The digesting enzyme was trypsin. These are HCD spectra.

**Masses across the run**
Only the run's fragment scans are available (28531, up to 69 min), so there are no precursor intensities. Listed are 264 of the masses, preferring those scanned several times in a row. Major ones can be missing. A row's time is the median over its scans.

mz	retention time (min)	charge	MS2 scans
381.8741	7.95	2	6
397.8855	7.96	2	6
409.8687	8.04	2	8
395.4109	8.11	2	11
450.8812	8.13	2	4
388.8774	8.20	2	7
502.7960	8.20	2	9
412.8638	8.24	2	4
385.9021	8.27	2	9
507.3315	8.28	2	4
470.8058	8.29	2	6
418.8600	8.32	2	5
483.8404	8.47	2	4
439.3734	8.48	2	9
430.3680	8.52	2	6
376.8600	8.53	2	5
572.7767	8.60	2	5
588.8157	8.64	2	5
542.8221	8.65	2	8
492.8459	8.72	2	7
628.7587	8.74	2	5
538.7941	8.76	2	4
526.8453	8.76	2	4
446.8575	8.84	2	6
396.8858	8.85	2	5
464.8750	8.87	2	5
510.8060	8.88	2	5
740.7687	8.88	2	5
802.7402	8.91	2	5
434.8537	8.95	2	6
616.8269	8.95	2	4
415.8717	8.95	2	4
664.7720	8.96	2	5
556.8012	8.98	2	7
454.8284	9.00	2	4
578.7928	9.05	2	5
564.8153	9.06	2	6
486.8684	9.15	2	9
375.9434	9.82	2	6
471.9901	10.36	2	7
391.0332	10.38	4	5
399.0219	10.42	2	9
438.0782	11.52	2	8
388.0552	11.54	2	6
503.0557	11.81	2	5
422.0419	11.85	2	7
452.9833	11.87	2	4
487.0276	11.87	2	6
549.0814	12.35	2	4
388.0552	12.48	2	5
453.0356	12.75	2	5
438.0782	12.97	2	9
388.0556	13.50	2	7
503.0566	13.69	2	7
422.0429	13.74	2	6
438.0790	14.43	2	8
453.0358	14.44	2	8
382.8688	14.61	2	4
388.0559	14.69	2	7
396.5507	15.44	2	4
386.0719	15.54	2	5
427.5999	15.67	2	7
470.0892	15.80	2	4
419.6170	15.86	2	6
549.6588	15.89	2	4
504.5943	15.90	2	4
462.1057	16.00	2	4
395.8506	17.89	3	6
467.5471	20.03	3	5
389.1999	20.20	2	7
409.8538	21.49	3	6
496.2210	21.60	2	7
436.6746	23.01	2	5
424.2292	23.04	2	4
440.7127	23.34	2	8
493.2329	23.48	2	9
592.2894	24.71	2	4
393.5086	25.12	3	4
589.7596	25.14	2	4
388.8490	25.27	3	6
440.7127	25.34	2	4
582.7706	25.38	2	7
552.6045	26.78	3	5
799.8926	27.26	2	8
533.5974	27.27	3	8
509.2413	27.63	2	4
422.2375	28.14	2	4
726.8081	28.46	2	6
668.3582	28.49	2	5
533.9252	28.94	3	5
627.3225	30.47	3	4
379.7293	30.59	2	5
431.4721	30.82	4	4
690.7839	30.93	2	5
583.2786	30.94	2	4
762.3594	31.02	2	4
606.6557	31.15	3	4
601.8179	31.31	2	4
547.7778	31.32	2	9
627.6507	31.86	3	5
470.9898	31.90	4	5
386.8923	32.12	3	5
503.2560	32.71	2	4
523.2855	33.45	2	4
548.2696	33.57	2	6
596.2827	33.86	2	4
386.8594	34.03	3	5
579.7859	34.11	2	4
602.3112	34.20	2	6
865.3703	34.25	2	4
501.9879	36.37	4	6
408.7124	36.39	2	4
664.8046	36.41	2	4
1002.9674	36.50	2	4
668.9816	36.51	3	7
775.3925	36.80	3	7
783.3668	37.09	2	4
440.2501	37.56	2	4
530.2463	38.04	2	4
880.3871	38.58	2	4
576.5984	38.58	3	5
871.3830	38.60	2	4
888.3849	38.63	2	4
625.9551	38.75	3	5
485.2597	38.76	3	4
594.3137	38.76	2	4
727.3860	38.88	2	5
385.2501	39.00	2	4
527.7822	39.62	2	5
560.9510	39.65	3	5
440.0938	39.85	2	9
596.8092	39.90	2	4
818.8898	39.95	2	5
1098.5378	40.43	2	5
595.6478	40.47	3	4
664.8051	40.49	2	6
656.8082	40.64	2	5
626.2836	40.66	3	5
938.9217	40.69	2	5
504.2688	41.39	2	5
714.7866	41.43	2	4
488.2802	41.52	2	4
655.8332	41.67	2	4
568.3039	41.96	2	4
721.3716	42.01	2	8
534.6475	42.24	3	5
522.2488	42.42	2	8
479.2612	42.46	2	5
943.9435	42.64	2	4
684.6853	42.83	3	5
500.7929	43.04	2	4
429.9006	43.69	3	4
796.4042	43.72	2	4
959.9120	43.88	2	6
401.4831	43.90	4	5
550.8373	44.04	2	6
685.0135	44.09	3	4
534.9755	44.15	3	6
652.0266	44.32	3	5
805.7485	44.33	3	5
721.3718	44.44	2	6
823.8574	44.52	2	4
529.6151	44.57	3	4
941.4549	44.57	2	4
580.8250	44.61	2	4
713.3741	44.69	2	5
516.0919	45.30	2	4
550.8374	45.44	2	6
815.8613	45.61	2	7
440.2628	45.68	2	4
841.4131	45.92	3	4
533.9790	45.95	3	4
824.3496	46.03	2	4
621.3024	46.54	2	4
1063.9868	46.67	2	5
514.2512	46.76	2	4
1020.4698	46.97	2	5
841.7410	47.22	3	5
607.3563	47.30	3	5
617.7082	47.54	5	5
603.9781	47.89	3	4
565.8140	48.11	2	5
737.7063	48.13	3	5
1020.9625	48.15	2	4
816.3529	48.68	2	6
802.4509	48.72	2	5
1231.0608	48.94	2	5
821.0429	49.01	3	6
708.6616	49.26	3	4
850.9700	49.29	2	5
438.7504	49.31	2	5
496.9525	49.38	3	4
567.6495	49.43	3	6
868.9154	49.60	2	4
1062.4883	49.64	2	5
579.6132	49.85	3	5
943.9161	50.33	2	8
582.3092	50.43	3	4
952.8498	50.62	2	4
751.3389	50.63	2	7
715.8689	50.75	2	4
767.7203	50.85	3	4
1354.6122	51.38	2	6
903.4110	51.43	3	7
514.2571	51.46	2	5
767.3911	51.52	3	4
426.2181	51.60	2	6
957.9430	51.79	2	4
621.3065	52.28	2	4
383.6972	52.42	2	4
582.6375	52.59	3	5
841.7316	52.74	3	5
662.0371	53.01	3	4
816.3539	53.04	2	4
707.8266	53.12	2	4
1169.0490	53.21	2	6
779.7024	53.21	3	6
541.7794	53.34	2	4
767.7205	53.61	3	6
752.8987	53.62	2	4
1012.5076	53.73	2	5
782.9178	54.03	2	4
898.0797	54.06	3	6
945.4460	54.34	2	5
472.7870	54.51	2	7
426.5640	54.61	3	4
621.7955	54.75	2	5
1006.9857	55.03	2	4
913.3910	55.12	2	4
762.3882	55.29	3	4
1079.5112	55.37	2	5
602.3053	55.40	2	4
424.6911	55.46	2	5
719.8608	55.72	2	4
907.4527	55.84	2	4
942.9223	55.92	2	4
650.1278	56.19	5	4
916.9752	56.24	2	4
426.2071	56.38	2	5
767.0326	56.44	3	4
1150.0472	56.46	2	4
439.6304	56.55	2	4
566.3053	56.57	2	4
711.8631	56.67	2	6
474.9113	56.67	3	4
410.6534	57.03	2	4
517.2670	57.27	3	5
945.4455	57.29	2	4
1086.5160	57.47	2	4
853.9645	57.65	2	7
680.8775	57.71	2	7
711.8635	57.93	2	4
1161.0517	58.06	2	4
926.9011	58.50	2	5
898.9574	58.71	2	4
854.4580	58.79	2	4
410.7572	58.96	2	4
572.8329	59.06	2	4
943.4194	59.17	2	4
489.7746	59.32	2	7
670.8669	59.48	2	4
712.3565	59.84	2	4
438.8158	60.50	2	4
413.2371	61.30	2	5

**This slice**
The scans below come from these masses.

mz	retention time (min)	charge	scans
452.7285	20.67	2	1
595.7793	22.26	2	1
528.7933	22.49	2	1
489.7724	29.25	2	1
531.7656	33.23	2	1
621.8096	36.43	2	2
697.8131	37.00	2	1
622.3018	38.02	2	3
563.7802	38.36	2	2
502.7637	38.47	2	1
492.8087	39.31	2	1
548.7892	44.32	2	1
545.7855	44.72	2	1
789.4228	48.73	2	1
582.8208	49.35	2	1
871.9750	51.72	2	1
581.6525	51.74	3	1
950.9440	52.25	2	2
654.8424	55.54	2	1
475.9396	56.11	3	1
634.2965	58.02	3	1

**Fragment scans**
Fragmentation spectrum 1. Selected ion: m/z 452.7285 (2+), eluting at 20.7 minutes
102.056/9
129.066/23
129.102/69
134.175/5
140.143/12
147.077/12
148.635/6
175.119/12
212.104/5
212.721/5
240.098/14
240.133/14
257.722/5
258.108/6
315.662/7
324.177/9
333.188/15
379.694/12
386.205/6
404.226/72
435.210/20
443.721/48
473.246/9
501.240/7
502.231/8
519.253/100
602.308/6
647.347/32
Potential peptides:
#1 EQKN[+0.9840]AGTR, probability 0.99
Explained peaks:
- y5, 519.253
- y4, 404.226
- p-H2O++, 443.721
- y6, 647.347
- internal-AG, 129.066
- y3, 333.188
- b2-H2O, 240.098
- y7-NH3++, 379.694
- y1, 175.119
- y6++, 324.177
- a1, 102.056
- y5-NH3, 502.231
- y6-NH3++, 315.662
- b2, 258.108
- b3, 386.205

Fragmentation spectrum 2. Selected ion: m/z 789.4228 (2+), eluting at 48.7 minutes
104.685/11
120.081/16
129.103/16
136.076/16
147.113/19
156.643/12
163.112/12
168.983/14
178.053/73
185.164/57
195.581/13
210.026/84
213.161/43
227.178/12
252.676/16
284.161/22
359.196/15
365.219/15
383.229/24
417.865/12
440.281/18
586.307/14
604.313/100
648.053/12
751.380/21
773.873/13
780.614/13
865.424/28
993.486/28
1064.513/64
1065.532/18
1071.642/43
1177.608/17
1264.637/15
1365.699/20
Potential peptides:
#1 VLTSIAQNFPMQTK, probability 0.99
Explained peaks:
- y5, 604.313
- y9, 1064.513
- a2, 185.164
- b2, 213.161
- y7, 865.424
- y8, 993.486
- b4-H2O, 383.229
- y6, 751.380
- y12, 1365.699
- y1, 147.113
- y10, 1177.608
- Imm-F, 120.081
- y1-H2O, 129.103
- y11, 1264.637
- y3-NH3, 359.196
- y5-H2O, 586.307

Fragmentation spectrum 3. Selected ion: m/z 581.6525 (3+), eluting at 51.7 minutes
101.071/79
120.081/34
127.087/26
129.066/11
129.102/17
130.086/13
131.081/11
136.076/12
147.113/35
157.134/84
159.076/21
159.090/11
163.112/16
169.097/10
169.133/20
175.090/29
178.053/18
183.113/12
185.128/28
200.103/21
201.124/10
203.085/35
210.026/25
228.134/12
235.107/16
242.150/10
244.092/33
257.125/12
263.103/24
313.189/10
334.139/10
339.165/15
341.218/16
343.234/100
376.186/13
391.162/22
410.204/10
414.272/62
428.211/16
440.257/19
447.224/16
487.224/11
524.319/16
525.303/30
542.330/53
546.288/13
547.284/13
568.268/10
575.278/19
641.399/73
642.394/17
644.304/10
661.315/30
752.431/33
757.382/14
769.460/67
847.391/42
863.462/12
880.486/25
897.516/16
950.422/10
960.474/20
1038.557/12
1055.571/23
Potential peptides:
#1 ALQDFLSAQQVQAPVK, probability 0.99
Explained peaks:
- y3, 343.234
- a2, 157.134
- Imm-Q, 101.071
- y6, 641.399
- y7, 769.460
- y4, 414.272
- y5, 542.330
- y1, 147.113
- Imm-F, 120.081
- internal-QD, 244.092
- y7-NH3, 752.431
- y5-NH3, 525.303
- b2, 185.128
- y8-NH3, 880.486
- internal-DF, 263.103
- internal-QDF, 391.162
- internal-SA, 159.076
- internal-AQ, 200.103
- b5, 575.278
- y1-H2O, 129.102
- internal-DF-CO, 235.107
- y8, 897.516
- b4, 428.211
- b7-H2O, 757.382
- a5, 547.284
- internal-DFL, 376.186
- y1-NH3, 130.086
- internal-QV, 228.134
- y10-NH3, 1038.557
- internal-LS-H2O, 183.113
- internal-QQ, 257.125
- internal-SA-CO, 131.081
- b3, 313.189
- internal-LS, 201.124
- internal-AP, 169.097
- b4-H2O, 410.204
- internal-LQ, 242.150

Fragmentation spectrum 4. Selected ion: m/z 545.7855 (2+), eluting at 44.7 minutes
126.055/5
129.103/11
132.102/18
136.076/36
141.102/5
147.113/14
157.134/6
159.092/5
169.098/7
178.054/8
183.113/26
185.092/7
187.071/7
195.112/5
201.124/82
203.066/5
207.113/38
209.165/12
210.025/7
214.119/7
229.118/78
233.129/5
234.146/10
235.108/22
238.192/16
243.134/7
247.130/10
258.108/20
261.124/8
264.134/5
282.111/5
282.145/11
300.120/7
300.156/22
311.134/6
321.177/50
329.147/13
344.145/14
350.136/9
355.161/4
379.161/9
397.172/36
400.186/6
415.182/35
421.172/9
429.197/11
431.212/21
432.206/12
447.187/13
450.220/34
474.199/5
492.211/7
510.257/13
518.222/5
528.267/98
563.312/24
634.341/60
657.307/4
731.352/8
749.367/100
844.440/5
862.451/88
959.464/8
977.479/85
Potential peptides:
#1 IDIDALESSK, probability 0.99
Explained peaks:
- y7, 749.367
- b5, 528.267
- y8, 862.451
- y9, 977.479
- a2, 201.124
- b2, 229.118
- y6, 634.341
- y3, 321.177
- internal-DIDA, 415.182
- y4, 450.220
- internal-IDA, 300.156
- internal-DID, 344.145
- y1, 147.113
- b5-H2O, 510.257
- y4-H2O, 432.206
- y1-H2O, 129.103
- internal-DALE, 429.197
- y2, 234.146
- y9-H2O, 959.464
- y7-H2O, 731.352
- internal-LE, 243.134
- internal-DA, 187.071
- y8-H2O, 844.440

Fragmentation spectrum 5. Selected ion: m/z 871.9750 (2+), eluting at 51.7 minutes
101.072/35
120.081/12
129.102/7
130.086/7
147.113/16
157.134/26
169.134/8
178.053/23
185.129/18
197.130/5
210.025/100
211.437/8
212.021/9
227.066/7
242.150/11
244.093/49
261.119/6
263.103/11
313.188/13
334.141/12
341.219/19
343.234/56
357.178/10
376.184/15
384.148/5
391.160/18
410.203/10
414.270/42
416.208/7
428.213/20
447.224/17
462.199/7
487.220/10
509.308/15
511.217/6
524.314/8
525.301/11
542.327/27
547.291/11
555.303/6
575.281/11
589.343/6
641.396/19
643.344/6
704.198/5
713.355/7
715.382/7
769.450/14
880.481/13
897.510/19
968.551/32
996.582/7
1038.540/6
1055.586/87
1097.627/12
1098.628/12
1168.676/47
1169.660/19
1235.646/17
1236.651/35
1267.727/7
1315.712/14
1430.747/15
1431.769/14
The same neutral mass as scan 3, in a different charge state and at about the same time. Shared peaks include scan 3's b5, y1, y3, y4, y5, y6, y7 and y8.
Potential peptides:
#1 ALQDFLSAQQVQAPVK, probability 0.99
Explained peaks:
- y10, 1055.586
- y3, 343.234
- internal-QD, 244.093
- y11, 1168.676
- y4, 414.270
- Imm-Q, 101.072
- y9, 968.551
- y5, 542.327
- a2, 157.134
- b4, 428.213
- y6, 641.396
- y8, 897.510
- b2, 185.129
- internal-QDF, 391.160
- y1, 147.113
- y13, 1430.747
- internal-DFL, 376.184
- y7, 769.450
- y8-NH3, 880.481
- b3, 313.188
- Imm-F, 120.081
- internal-DF, 263.103
- b5, 575.281
- y5-NH3, 525.301
- internal-LQ, 242.150
- internal-LQD, 357.178
- b4-H2O, 410.203
- internal-PV-CO, 169.134
- y1-H2O, 129.102
- y1-NH3, 130.086
- y10-NH3, 1038.540
- internal-PV, 197.130

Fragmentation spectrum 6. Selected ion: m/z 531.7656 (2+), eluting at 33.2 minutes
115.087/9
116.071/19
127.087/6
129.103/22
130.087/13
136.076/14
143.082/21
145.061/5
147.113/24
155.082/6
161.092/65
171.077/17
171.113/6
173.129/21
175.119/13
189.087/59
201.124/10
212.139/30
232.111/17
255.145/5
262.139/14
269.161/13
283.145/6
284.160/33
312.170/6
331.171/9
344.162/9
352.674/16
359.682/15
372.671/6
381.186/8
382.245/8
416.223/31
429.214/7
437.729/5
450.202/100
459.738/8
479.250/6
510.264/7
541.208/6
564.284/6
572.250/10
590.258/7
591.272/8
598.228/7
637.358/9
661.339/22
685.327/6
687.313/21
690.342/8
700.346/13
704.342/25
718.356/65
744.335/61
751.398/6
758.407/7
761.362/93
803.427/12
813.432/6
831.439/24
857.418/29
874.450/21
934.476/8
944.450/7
Potential peptides:
#1 TSLGPR[+0.9840]GMDK, probability 0.90
Explained peaks:
- y4, 450.202
- y7, 761.362
- a2, 161.092
- y7-NH3, 744.335
- b2, 189.087
- b3-H2O, 284.160
- y8-NH3, 857.418
- y6, 704.342
- y1, 147.113
- y1-H2O, 129.103
- y8, 874.450
- y6-NH3, 687.313
- internal-SL-CO, 173.129
- b2-H2O, 171.077
- y6++, 352.674
- y2, 262.139
- y1-NH3, 130.087
- internal-SL, 201.124
- y6-NH3++, 344.162
- y7++, 381.186
- y8-NH3++, 429.214
- y9-NH3, 944.450
- y5-NH3, 590.258
- internal-GPR[+0.9840], 312.170
- y7-NH3++, 372.671
- internal-LG, 171.113
- internal-GP, 155.082
- internal-GP-CO, 127.087
- y8++, 437.729
- internal-PR[+0.9840], 255.145

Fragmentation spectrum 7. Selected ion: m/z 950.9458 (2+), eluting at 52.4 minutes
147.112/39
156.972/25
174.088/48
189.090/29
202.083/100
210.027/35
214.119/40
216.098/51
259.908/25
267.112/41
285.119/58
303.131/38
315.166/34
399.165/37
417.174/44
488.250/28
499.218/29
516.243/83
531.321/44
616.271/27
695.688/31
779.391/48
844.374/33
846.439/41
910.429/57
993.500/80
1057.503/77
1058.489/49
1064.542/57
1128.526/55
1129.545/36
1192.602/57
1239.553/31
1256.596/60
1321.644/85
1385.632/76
Potential peptides:
#1 NSTNVEQAFMTM[+15.9949]AAEIK, probability 0.95
Explained peaks:
- b2, 202.083
- y12-CH4SO, 1321.644
- b5, 516.243
- y9-CH4SO, 993.500
- y9, 1057.503
- y12, 1385.632
- y11, 1256.596
- b3-H2O, 285.119
- y10-CH4SO, 1064.542
- y8, 910.429
- y11-CH4SO, 1192.602
- y10, 1128.526
- internal-TN, 216.098
- a2, 174.088
- y7, 779.391
- b4, 417.174
- y5, 531.321
- y8-CH4SO, 846.439
- internal-NV, 214.119
- y1, 147.112
- b3, 303.131
- b4-H2O, 399.165
- internal-TNV, 315.166
- b8, 844.374
- y11-NH3, 1239.553
- b5-NH3, 499.218

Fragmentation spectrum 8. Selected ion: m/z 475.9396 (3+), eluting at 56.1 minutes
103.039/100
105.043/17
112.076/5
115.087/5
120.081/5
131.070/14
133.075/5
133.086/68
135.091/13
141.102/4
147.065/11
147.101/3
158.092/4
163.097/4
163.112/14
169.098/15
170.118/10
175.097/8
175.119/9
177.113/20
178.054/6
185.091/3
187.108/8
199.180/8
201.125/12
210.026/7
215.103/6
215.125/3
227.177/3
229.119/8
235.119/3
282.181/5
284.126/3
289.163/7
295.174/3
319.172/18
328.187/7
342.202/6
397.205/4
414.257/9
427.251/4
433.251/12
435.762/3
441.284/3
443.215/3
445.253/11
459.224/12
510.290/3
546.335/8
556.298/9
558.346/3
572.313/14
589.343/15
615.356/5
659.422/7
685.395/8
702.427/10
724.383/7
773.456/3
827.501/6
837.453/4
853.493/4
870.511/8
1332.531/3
Potential peptides:
#1 VDILDPALLR[+0.9840]SGR, probability 0.90
Explained peaks:
- y3, 319.172
- y5, 589.343
- y5-NH3, 572.313
- y4-NH3, 459.224
- y6, 702.427
- y1, 175.119
- b5, 556.298
- y8, 870.511
- a2, 187.108
- y6-NH3, 685.395
- b3, 328.187
- b7, 724.383
- internal-DIL, 342.202
- b2, 215.103
- internal-PAL, 282.181
- y8-NH3, 853.493
- y8-NH3++, 427.251
- internal-LDPA, 397.205
- y1-NH3, 158.092
- y7, 773.456
- y8++, 435.762
- y5++, 295.174
- internal-DPA, 284.126

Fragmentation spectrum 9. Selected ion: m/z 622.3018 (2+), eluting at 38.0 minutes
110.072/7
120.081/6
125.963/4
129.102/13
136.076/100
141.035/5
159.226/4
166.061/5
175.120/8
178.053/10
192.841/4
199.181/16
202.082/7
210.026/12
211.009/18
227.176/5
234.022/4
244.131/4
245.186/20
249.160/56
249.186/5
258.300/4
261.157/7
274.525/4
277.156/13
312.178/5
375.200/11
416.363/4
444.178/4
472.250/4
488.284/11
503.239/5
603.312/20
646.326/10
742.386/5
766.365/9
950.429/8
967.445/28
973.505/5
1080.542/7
Potential peptides:
#1 YLSNYN[+0.9840]LNNK, probability 0.99
Explained peaks:
- Imm-Y, 136.076
- a2, 249.160
- y8, 967.445
- y5, 603.312
- y1-H2O, 129.102
- b2, 277.156
- y3, 375.200
- y4, 488.284
- y8-NH3, 950.429
- internal-SN, 202.082
- y9, 1080.542
- y2, 261.157
- y2-NH3, 244.131

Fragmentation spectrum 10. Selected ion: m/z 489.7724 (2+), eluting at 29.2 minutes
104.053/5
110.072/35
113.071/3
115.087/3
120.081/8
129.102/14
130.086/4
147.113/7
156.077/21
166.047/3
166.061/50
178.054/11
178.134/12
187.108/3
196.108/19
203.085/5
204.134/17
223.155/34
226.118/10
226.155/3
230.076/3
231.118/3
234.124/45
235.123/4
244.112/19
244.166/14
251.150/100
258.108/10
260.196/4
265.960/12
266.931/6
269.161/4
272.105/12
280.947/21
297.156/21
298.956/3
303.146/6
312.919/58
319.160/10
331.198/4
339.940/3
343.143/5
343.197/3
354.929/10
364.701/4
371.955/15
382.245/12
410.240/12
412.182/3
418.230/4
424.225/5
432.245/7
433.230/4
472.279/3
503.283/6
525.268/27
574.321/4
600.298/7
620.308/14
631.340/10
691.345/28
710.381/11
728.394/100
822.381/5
Potential peptides:
#1 LHPGAALDGK, probability 0.99
Explained peaks:
- b2, 251.150
- y8, 728.394
- Imm-H, 110.072
- a2, 223.155
- internal-PGAALD, 525.268
- internal-PGAA, 297.156
- y2, 204.134
- y1-H2O, 129.102
- internal-PGAAL, 410.240
- y8-H2O, 710.381
- y7, 631.340
- internal-PGA, 226.118
- y3, 319.160
- y4, 432.245
- y1, 147.113
- y5, 503.283
- y9-H2O++, 424.225
- y6, 574.321
- y9++, 433.230
- y1-NH3, 130.086
- y8++, 364.701
- y2-NH3, 187.108

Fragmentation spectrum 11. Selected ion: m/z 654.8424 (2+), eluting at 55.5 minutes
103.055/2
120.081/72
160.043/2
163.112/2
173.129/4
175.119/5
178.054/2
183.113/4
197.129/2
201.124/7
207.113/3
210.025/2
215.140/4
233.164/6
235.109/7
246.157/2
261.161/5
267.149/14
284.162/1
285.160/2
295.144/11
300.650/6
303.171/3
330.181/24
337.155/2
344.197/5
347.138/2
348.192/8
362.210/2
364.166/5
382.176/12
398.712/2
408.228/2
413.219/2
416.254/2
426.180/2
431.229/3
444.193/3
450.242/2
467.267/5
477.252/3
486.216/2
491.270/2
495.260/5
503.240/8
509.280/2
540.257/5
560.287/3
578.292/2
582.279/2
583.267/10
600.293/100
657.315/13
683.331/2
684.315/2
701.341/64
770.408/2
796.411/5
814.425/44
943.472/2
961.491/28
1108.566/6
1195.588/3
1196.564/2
Potential peptides:
#1 LSFFLTPPC[+57.0215]AR, probability 0.99
Explained peaks:
- y5, 600.293
- Imm-F, 120.081
- y6, 701.341
- y7, 814.425
- y8, 961.491
- b3-H2O, 330.181
- internal-FF-CO, 267.149
- internal-SFF, 382.176
- internal-FF, 295.144
- y5-NH3, 583.267
- b3, 348.192
- y4, 503.240
- internal-SF, 235.109
- b2, 201.124
- y5++, 300.650
- internal-FL-CO, 233.164
- y9, 1108.566
- a4, 467.267
- internal-FL, 261.161
- b4, 495.260
- internal-SFF-H2O, 364.166
- y7-H2O, 796.411
- y1, 175.119
- internal-FLT-H2O, 344.197
- a2, 173.129
- internal-LT, 215.140
- b2-H2O, 183.113
- b4-H2O, 477.252
- internal-SF-CO, 207.113
- y10, 1195.588
- y7-H2O++, 398.712
- internal-LT-H2O, 197.129
- internal-FLT, 362.210
- y2, 246.157
- internal-PPC[+57.0215]A, 426.180
- y6-H2O, 683.331
- y4-NH3, 486.216
- y6-NH3, 684.315
- internal-FFL, 408.228
- internal-FFLT, 509.280

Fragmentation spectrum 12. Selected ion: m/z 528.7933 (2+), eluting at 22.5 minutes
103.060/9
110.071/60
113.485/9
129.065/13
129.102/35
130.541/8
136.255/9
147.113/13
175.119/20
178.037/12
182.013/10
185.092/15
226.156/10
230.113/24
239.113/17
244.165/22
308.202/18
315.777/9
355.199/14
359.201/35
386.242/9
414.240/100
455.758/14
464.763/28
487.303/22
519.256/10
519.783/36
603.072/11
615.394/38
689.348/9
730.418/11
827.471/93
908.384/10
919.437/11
Potential peptides:
#1 GATPDKKPSR, probability 0.99
Explained peaks:
- y7++, 414.240
- y7, 827.471
- y5, 615.394
- p-H2O++, 519.783
- y3, 359.201
- y8++, 464.763
- b3, 230.113
- y4, 487.303
- y1, 175.119
- y5++, 308.202
- internal-PS, 185.092
- y8-H2O++, 455.758
- b2, 129.065
- y6, 730.418
- internal-KP, 226.156

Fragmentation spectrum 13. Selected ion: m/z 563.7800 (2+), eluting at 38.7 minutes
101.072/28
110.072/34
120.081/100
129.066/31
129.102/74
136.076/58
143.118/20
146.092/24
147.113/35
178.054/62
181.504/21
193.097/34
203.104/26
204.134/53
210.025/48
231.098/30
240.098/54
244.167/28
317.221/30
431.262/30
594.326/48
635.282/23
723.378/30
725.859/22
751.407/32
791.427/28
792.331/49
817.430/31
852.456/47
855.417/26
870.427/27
Potential peptides:
#1 QQFEYNIGK, probability 0.99
Explained peaks:
- Imm-F, 120.081
- y1-H2O, 129.102
- Imm-Y, 136.076
- b2-NH3, 240.098
- y2, 204.134
- b6-H2O, 792.331
- y5, 594.326
- y1, 147.113
- y3, 317.221
- y4, 431.262
- y6, 723.378
- a1, 101.072

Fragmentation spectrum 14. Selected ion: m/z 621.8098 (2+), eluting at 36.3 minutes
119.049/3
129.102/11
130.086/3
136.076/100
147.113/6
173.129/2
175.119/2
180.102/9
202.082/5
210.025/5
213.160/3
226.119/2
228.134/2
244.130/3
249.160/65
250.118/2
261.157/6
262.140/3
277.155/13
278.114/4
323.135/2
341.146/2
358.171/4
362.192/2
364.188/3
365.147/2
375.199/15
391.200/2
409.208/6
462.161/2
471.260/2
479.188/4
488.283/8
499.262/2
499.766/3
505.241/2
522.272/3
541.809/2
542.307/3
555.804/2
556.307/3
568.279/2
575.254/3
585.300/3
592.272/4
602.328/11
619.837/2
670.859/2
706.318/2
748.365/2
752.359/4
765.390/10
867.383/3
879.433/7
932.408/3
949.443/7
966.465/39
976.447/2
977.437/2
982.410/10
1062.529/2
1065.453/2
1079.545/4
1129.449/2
Relative to scan 9, the neutral mass is about 0.98 Da lighter. The peaks in common include scan 9's b2, y2, y3 and y4. Moved by the same mass: scan 9's y5 to 602.328, y8 to 966.465, y9 to 1079.545.
Potential peptides:
#1 YLSNYNLNNK, probability 0.99
Explained peaks:
- Imm-Y, 136.076
- a2, 249.160
- y8, 966.465
- y3, 375.199
- b2, 277.155
- y1-H2O, 129.102
- y5, 602.328
- y6, 765.390
- y4, 488.283
- y7, 879.433
- y8-NH3, 949.443
- y1, 147.113
- y2, 261.157
- internal-SN, 202.082
- internal-NY, 278.114
- y9, 1079.545
- y3-NH3, 358.171
- internal-SNYN, 479.188
- y1-NH3, 130.086
- y2-NH3, 244.130
- y5-NH3, 585.300
- b3, 364.188
- internal-NL, 228.134
- internal-SNY, 365.147
- y9-NH3, 1062.529
- y4-NH3, 471.260
- internal-NYNL, 505.241
- y6-NH3, 748.365
- internal-YNL, 391.200
- internal-NY-CO, 250.118
Probably mixed in: IM[+15.9949]DDTEAFER (2+, m/z 621.77): y1 175.119, y6 752.359, y7 867.383, y8 982.410, y9 1129.449

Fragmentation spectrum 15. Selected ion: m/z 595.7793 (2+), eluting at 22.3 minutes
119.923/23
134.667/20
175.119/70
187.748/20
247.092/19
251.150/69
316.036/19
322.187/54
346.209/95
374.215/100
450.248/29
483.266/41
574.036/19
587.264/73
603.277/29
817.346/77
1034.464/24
Potential peptides:
#1 RTSQDNN[+0.9840]GAAR, probability 0.55
Explained peaks:
- y4, 374.215
- b7, 817.346
- p-NH3++, 587.264
- y1, 175.119
- y6, 603.277
- y10, 1034.464

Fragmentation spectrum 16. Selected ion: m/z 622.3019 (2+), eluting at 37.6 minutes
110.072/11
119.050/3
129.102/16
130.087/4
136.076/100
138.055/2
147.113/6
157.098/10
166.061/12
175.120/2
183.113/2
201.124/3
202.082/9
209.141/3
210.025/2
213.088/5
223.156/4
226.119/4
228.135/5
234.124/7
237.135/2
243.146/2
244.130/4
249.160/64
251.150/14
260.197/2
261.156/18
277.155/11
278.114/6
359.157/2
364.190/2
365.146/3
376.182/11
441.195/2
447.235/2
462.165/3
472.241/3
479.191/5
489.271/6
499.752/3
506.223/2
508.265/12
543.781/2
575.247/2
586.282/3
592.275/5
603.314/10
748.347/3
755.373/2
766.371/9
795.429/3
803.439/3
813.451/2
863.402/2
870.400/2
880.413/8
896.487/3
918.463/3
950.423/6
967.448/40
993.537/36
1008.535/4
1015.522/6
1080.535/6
The same precursor as scan 9 and at about the same time. A modification may sit on another residue here, which would move the fragments between the two sites. Recurring here: scan 9's b2, y2, y5, y8 and y9.
Potential peptides:
#1 YLSNYNLN[+0.9840]NK, probability 0.99
Explained peaks:
- Imm-Y, 136.076
- a2, 249.160
- y8, 967.448
- y2, 261.156
- y1-H2O, 129.102
- b2, 277.155
- y3, 376.182
- y5, 603.314
- y6, 766.371
- internal-SN, 202.082
- y7, 880.413
- y1, 147.113
- y9, 1080.535
- y4, 489.271
- y8-NH3, 950.423
- internal-NY, 278.114
- internal-SNYN, 479.191
- internal-NL, 228.135
- y2-NH3, 244.130
- y1-NH3, 130.087
- internal-SNY, 365.146
- y4-NH3, 472.241
- y5-NH3, 586.282
- internal-LS, 201.124
- internal-LS-H2O, 183.113
- b3, 364.190
- y2-H2O, 243.146
- y3-NH3, 359.157
- y7-NH3, 863.402
- internal-YNLN[+0.9840], 506.223

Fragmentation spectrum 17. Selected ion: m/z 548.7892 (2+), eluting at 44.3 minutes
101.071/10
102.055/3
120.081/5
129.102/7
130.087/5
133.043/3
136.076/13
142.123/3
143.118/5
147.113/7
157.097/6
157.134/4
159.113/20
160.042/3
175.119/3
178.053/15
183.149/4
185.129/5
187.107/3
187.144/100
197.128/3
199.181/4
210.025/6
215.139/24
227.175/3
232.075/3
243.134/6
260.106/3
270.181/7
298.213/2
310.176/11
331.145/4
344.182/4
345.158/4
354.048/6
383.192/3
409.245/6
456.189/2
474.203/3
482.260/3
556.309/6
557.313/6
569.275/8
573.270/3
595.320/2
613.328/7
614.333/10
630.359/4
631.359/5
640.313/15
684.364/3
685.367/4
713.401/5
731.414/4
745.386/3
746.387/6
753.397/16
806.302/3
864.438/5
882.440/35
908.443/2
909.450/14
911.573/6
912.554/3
Potential peptides:
#1 TLELAC[+57.0215]VYK, probability 0.99
Explained peaks:
- a2, 187.144
- y7, 882.440
- b2, 215.139
- y6, 753.397
- y5, 640.313
- Imm-Y, 136.076
- y2, 310.176
- y4, 569.275
- y1-H2O, 129.102
- y1, 147.113
- internal-LE, 243.134
- y3, 409.245
- y1-NH3, 130.087
- internal-AC[+57.0215]V, 331.145
- b3, 344.182
- internal-LAC[+57.0215], 345.158
- Imm-E, 102.055
- internal-ELAC[+57.0215], 474.203
- internal-AC[+57.0215], 232.075
- internal-C[+57.0215]V, 260.106
- Imm-C(cam), 133.043
- b2-H2O, 197.128
Probably mixed in: ALLLAGPPGTGK (2+, m/z 547.83): b2 185.129, b3 298.213, y6 556.309, y7 613.328, y8 684.364

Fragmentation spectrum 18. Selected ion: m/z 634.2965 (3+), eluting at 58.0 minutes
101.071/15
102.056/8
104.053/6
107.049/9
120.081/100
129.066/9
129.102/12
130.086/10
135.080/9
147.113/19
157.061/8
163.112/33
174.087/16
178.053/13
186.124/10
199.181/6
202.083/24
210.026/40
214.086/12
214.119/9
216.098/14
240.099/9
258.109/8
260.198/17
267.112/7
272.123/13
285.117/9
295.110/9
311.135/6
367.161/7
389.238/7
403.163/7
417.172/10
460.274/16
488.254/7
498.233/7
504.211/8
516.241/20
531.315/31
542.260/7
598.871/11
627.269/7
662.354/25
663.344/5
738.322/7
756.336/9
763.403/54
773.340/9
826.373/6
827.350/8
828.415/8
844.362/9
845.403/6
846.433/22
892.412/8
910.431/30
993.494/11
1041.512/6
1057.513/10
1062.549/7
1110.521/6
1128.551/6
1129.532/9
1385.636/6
The same neutral mass as scan 7, in a different charge state, but 6 min later. A modification may sit on another residue here, which would move the fragments between the two sites. Shared peaks include scan 7's b4, b5, y1, y5, y8, y9, y10 and y12.
Potential peptides:
#1 NSTNVEQAFM[+15.9949]TMAAEIK, probability 0.99
Explained peaks:
- Imm-F, 120.081
- y7, 763.403
- y5, 531.315
- y8, 910.431
- y6, 662.354
- b2, 202.083
- b5, 516.241
- y1, 147.113
- y2, 260.198
- a2, 174.087
- y4, 460.274
- Imm-Q, 101.071
- internal-TN, 216.098
- internal-AAE, 272.123
- y1-H2O, 129.102
- y9, 1057.513
- internal-NV-CO, 186.124
- y1-NH3, 130.086
- b4, 417.172
- internal-NV, 214.119
- internal-EQ-H2O, 240.099
- b7, 773.340
- b3-H2O, 285.117
- internal-FM[+15.9949], 295.110
- internal-EQ, 258.109
- Imm-E, 102.056
- y8-H2O, 892.412
- b8-NH3, 827.350
- b5-H2O, 498.233
- b6-H2O, 627.269
- internal-MAAE, 403.163
- y3, 389.238
- Imm-M, 104.053
- y10-H2O, 1110.521
- y10, 1128.551
- y12, 1385.636
- b8-H2O, 826.373

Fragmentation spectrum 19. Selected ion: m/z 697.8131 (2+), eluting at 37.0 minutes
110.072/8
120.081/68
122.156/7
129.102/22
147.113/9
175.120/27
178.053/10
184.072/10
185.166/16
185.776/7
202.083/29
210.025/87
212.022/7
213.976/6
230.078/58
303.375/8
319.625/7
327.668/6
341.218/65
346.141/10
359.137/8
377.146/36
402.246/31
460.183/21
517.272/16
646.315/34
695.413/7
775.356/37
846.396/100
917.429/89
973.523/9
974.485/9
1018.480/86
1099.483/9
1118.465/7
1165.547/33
Potential peptides:
#1 NDFTAAEEDQVR, probability 0.99
Explained peaks:
- y7, 846.396
- y8, 917.429
- y9, 1018.480
- Imm-F, 120.081
- b2, 230.078
- y6, 775.356
- b3, 377.146
- y5, 646.315
- y10, 1165.547
- y3, 402.246
- a2, 202.083
- y1, 175.120
- b4-H2O, 460.183
- y4, 517.272
- b3-H2O, 359.137

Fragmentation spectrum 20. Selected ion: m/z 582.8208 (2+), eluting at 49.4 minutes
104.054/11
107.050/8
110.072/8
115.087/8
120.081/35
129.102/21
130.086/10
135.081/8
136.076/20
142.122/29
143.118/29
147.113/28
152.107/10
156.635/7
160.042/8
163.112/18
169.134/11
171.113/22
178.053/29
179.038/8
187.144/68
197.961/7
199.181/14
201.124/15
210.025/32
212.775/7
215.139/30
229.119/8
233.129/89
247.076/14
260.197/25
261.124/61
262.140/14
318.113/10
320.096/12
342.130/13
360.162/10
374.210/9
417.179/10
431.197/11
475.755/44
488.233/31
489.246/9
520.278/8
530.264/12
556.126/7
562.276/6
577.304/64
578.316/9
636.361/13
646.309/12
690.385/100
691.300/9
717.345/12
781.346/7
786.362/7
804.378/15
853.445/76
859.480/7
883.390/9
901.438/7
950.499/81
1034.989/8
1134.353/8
Potential peptides:
#1 LTPYIGMELK, probability 0.99
Explained peaks:
- y6, 690.385
- internal-PY-CO, 233.129
- y8, 950.499
- y7, 853.445
- a2, 187.144
- y5, 577.304
- internal-PY, 261.124
- y8++, 475.755
- b2, 215.139
- internal-IG-CO, 143.118
- y1, 147.113
- y2, 260.197
- internal-IG, 171.113
- y1-H2O, 129.102
- Imm-Y, 136.076
- internal-IGME, 431.197
- Imm-M, 104.054
- y1-NH3, 130.086
- internal-GME, 318.113
- internal-PYI, 374.210
- y4, 520.278

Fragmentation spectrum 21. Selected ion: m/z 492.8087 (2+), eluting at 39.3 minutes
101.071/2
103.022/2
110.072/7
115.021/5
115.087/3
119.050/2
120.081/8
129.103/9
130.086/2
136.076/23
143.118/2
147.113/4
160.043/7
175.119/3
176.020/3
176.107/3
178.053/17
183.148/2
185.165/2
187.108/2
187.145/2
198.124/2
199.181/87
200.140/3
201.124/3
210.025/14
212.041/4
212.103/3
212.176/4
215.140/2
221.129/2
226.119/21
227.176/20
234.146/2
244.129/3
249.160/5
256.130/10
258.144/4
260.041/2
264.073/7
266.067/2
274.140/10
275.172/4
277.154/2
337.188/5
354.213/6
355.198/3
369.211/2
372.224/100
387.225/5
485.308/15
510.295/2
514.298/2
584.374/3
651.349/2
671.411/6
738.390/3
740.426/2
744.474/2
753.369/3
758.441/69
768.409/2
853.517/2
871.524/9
Potential peptides:
#1 IISSVLPQK, probability 0.99
Explained peaks:
- y3, 372.224
- a2, 199.181
- y7, 758.441
- internal-PQ, 226.119
- b2, 227.176
- y4, 485.308
- internal-SSV-H2O, 256.130
- internal-SSV, 274.140
- y8, 871.524
- y1-H2O, 129.103
- y3-H2O, 354.213
- y6, 671.411
- internal-ISSV, 387.225
- y1, 147.113
- y2-NH3, 258.144
- y2, 275.172
- internal-IS, 201.124
- y5, 584.374
- y3-NH3, 355.198
- y1-NH3, 130.086
- internal-SV, 187.108
- Imm-Q, 101.071
- y8-H2O, 853.517
- internal-PQ-CO, 198.124
- y7-H2O, 740.426

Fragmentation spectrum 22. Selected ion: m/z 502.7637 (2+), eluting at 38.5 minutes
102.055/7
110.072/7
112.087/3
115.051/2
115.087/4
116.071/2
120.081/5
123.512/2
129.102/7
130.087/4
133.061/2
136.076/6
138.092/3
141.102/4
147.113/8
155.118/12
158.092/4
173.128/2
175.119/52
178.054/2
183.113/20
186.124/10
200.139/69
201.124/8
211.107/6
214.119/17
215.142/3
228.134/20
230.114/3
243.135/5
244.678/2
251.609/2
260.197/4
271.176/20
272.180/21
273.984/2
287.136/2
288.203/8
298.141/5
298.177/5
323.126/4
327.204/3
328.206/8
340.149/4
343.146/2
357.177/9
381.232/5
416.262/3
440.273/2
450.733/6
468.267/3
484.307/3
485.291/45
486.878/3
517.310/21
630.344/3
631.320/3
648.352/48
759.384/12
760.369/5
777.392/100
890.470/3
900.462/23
Potential peptides:
#1 NLEMTQIR, probability 0.99
Explained peaks:
- y6, 777.392
- a2, 200.139
- y1, 175.119
- y5, 648.352
- y4, 517.310
- b2, 228.134
- y2-NH3, 271.176
- y6-H2O, 759.384
- b3, 357.177
- y2, 288.203
- Imm-E, 102.055
- b2-NH3, 211.107
- internal-LE, 243.135
- y6-NH3, 760.369
- y1-NH3, 158.092
- b3-NH3, 340.149
- y3, 416.262
- internal-TQ, 230.114
- Imm-R-NH3, 112.087
- y5-H2O, 630.344
- y5-NH3, 631.320
- y7, 890.470

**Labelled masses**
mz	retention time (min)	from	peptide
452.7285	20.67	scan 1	EQKN[+0.9840]AGTR
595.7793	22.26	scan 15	RTSQDNN[+0.9840]GAAR (uncertain)
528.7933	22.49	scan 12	GATPDKKPSR
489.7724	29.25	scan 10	LHPGAALDGK
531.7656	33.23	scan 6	TSLGPR[+0.9840]GMDK
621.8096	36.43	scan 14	YLSNYNLNNK
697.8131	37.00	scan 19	NDFTAAEEDQVR
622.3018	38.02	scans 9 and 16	YLSNYNLN[+0.9840]NK
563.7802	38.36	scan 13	QQFEYNIGK
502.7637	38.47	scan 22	NLEMTQIR
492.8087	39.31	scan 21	IISSVLPQK
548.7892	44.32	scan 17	TLELAC[+57.0215]VYK
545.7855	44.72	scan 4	IDIDALESSK
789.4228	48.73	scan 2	VLTSIAQNFPMQTK
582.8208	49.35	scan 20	LTPYIGMELK
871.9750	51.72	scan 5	ALQDFLSAQQVQAPVK
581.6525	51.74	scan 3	ALQDFLSAQQVQAPVK
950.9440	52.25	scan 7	NSTNVEQAFMTM[+15.9949]AAEIK
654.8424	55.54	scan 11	LSFFLTPPC[+57.0215]AR
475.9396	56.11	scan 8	VDILDPALLR[+0.9840]SGR
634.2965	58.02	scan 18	NSTNVEQAFM[+15.9949]TMAAEIK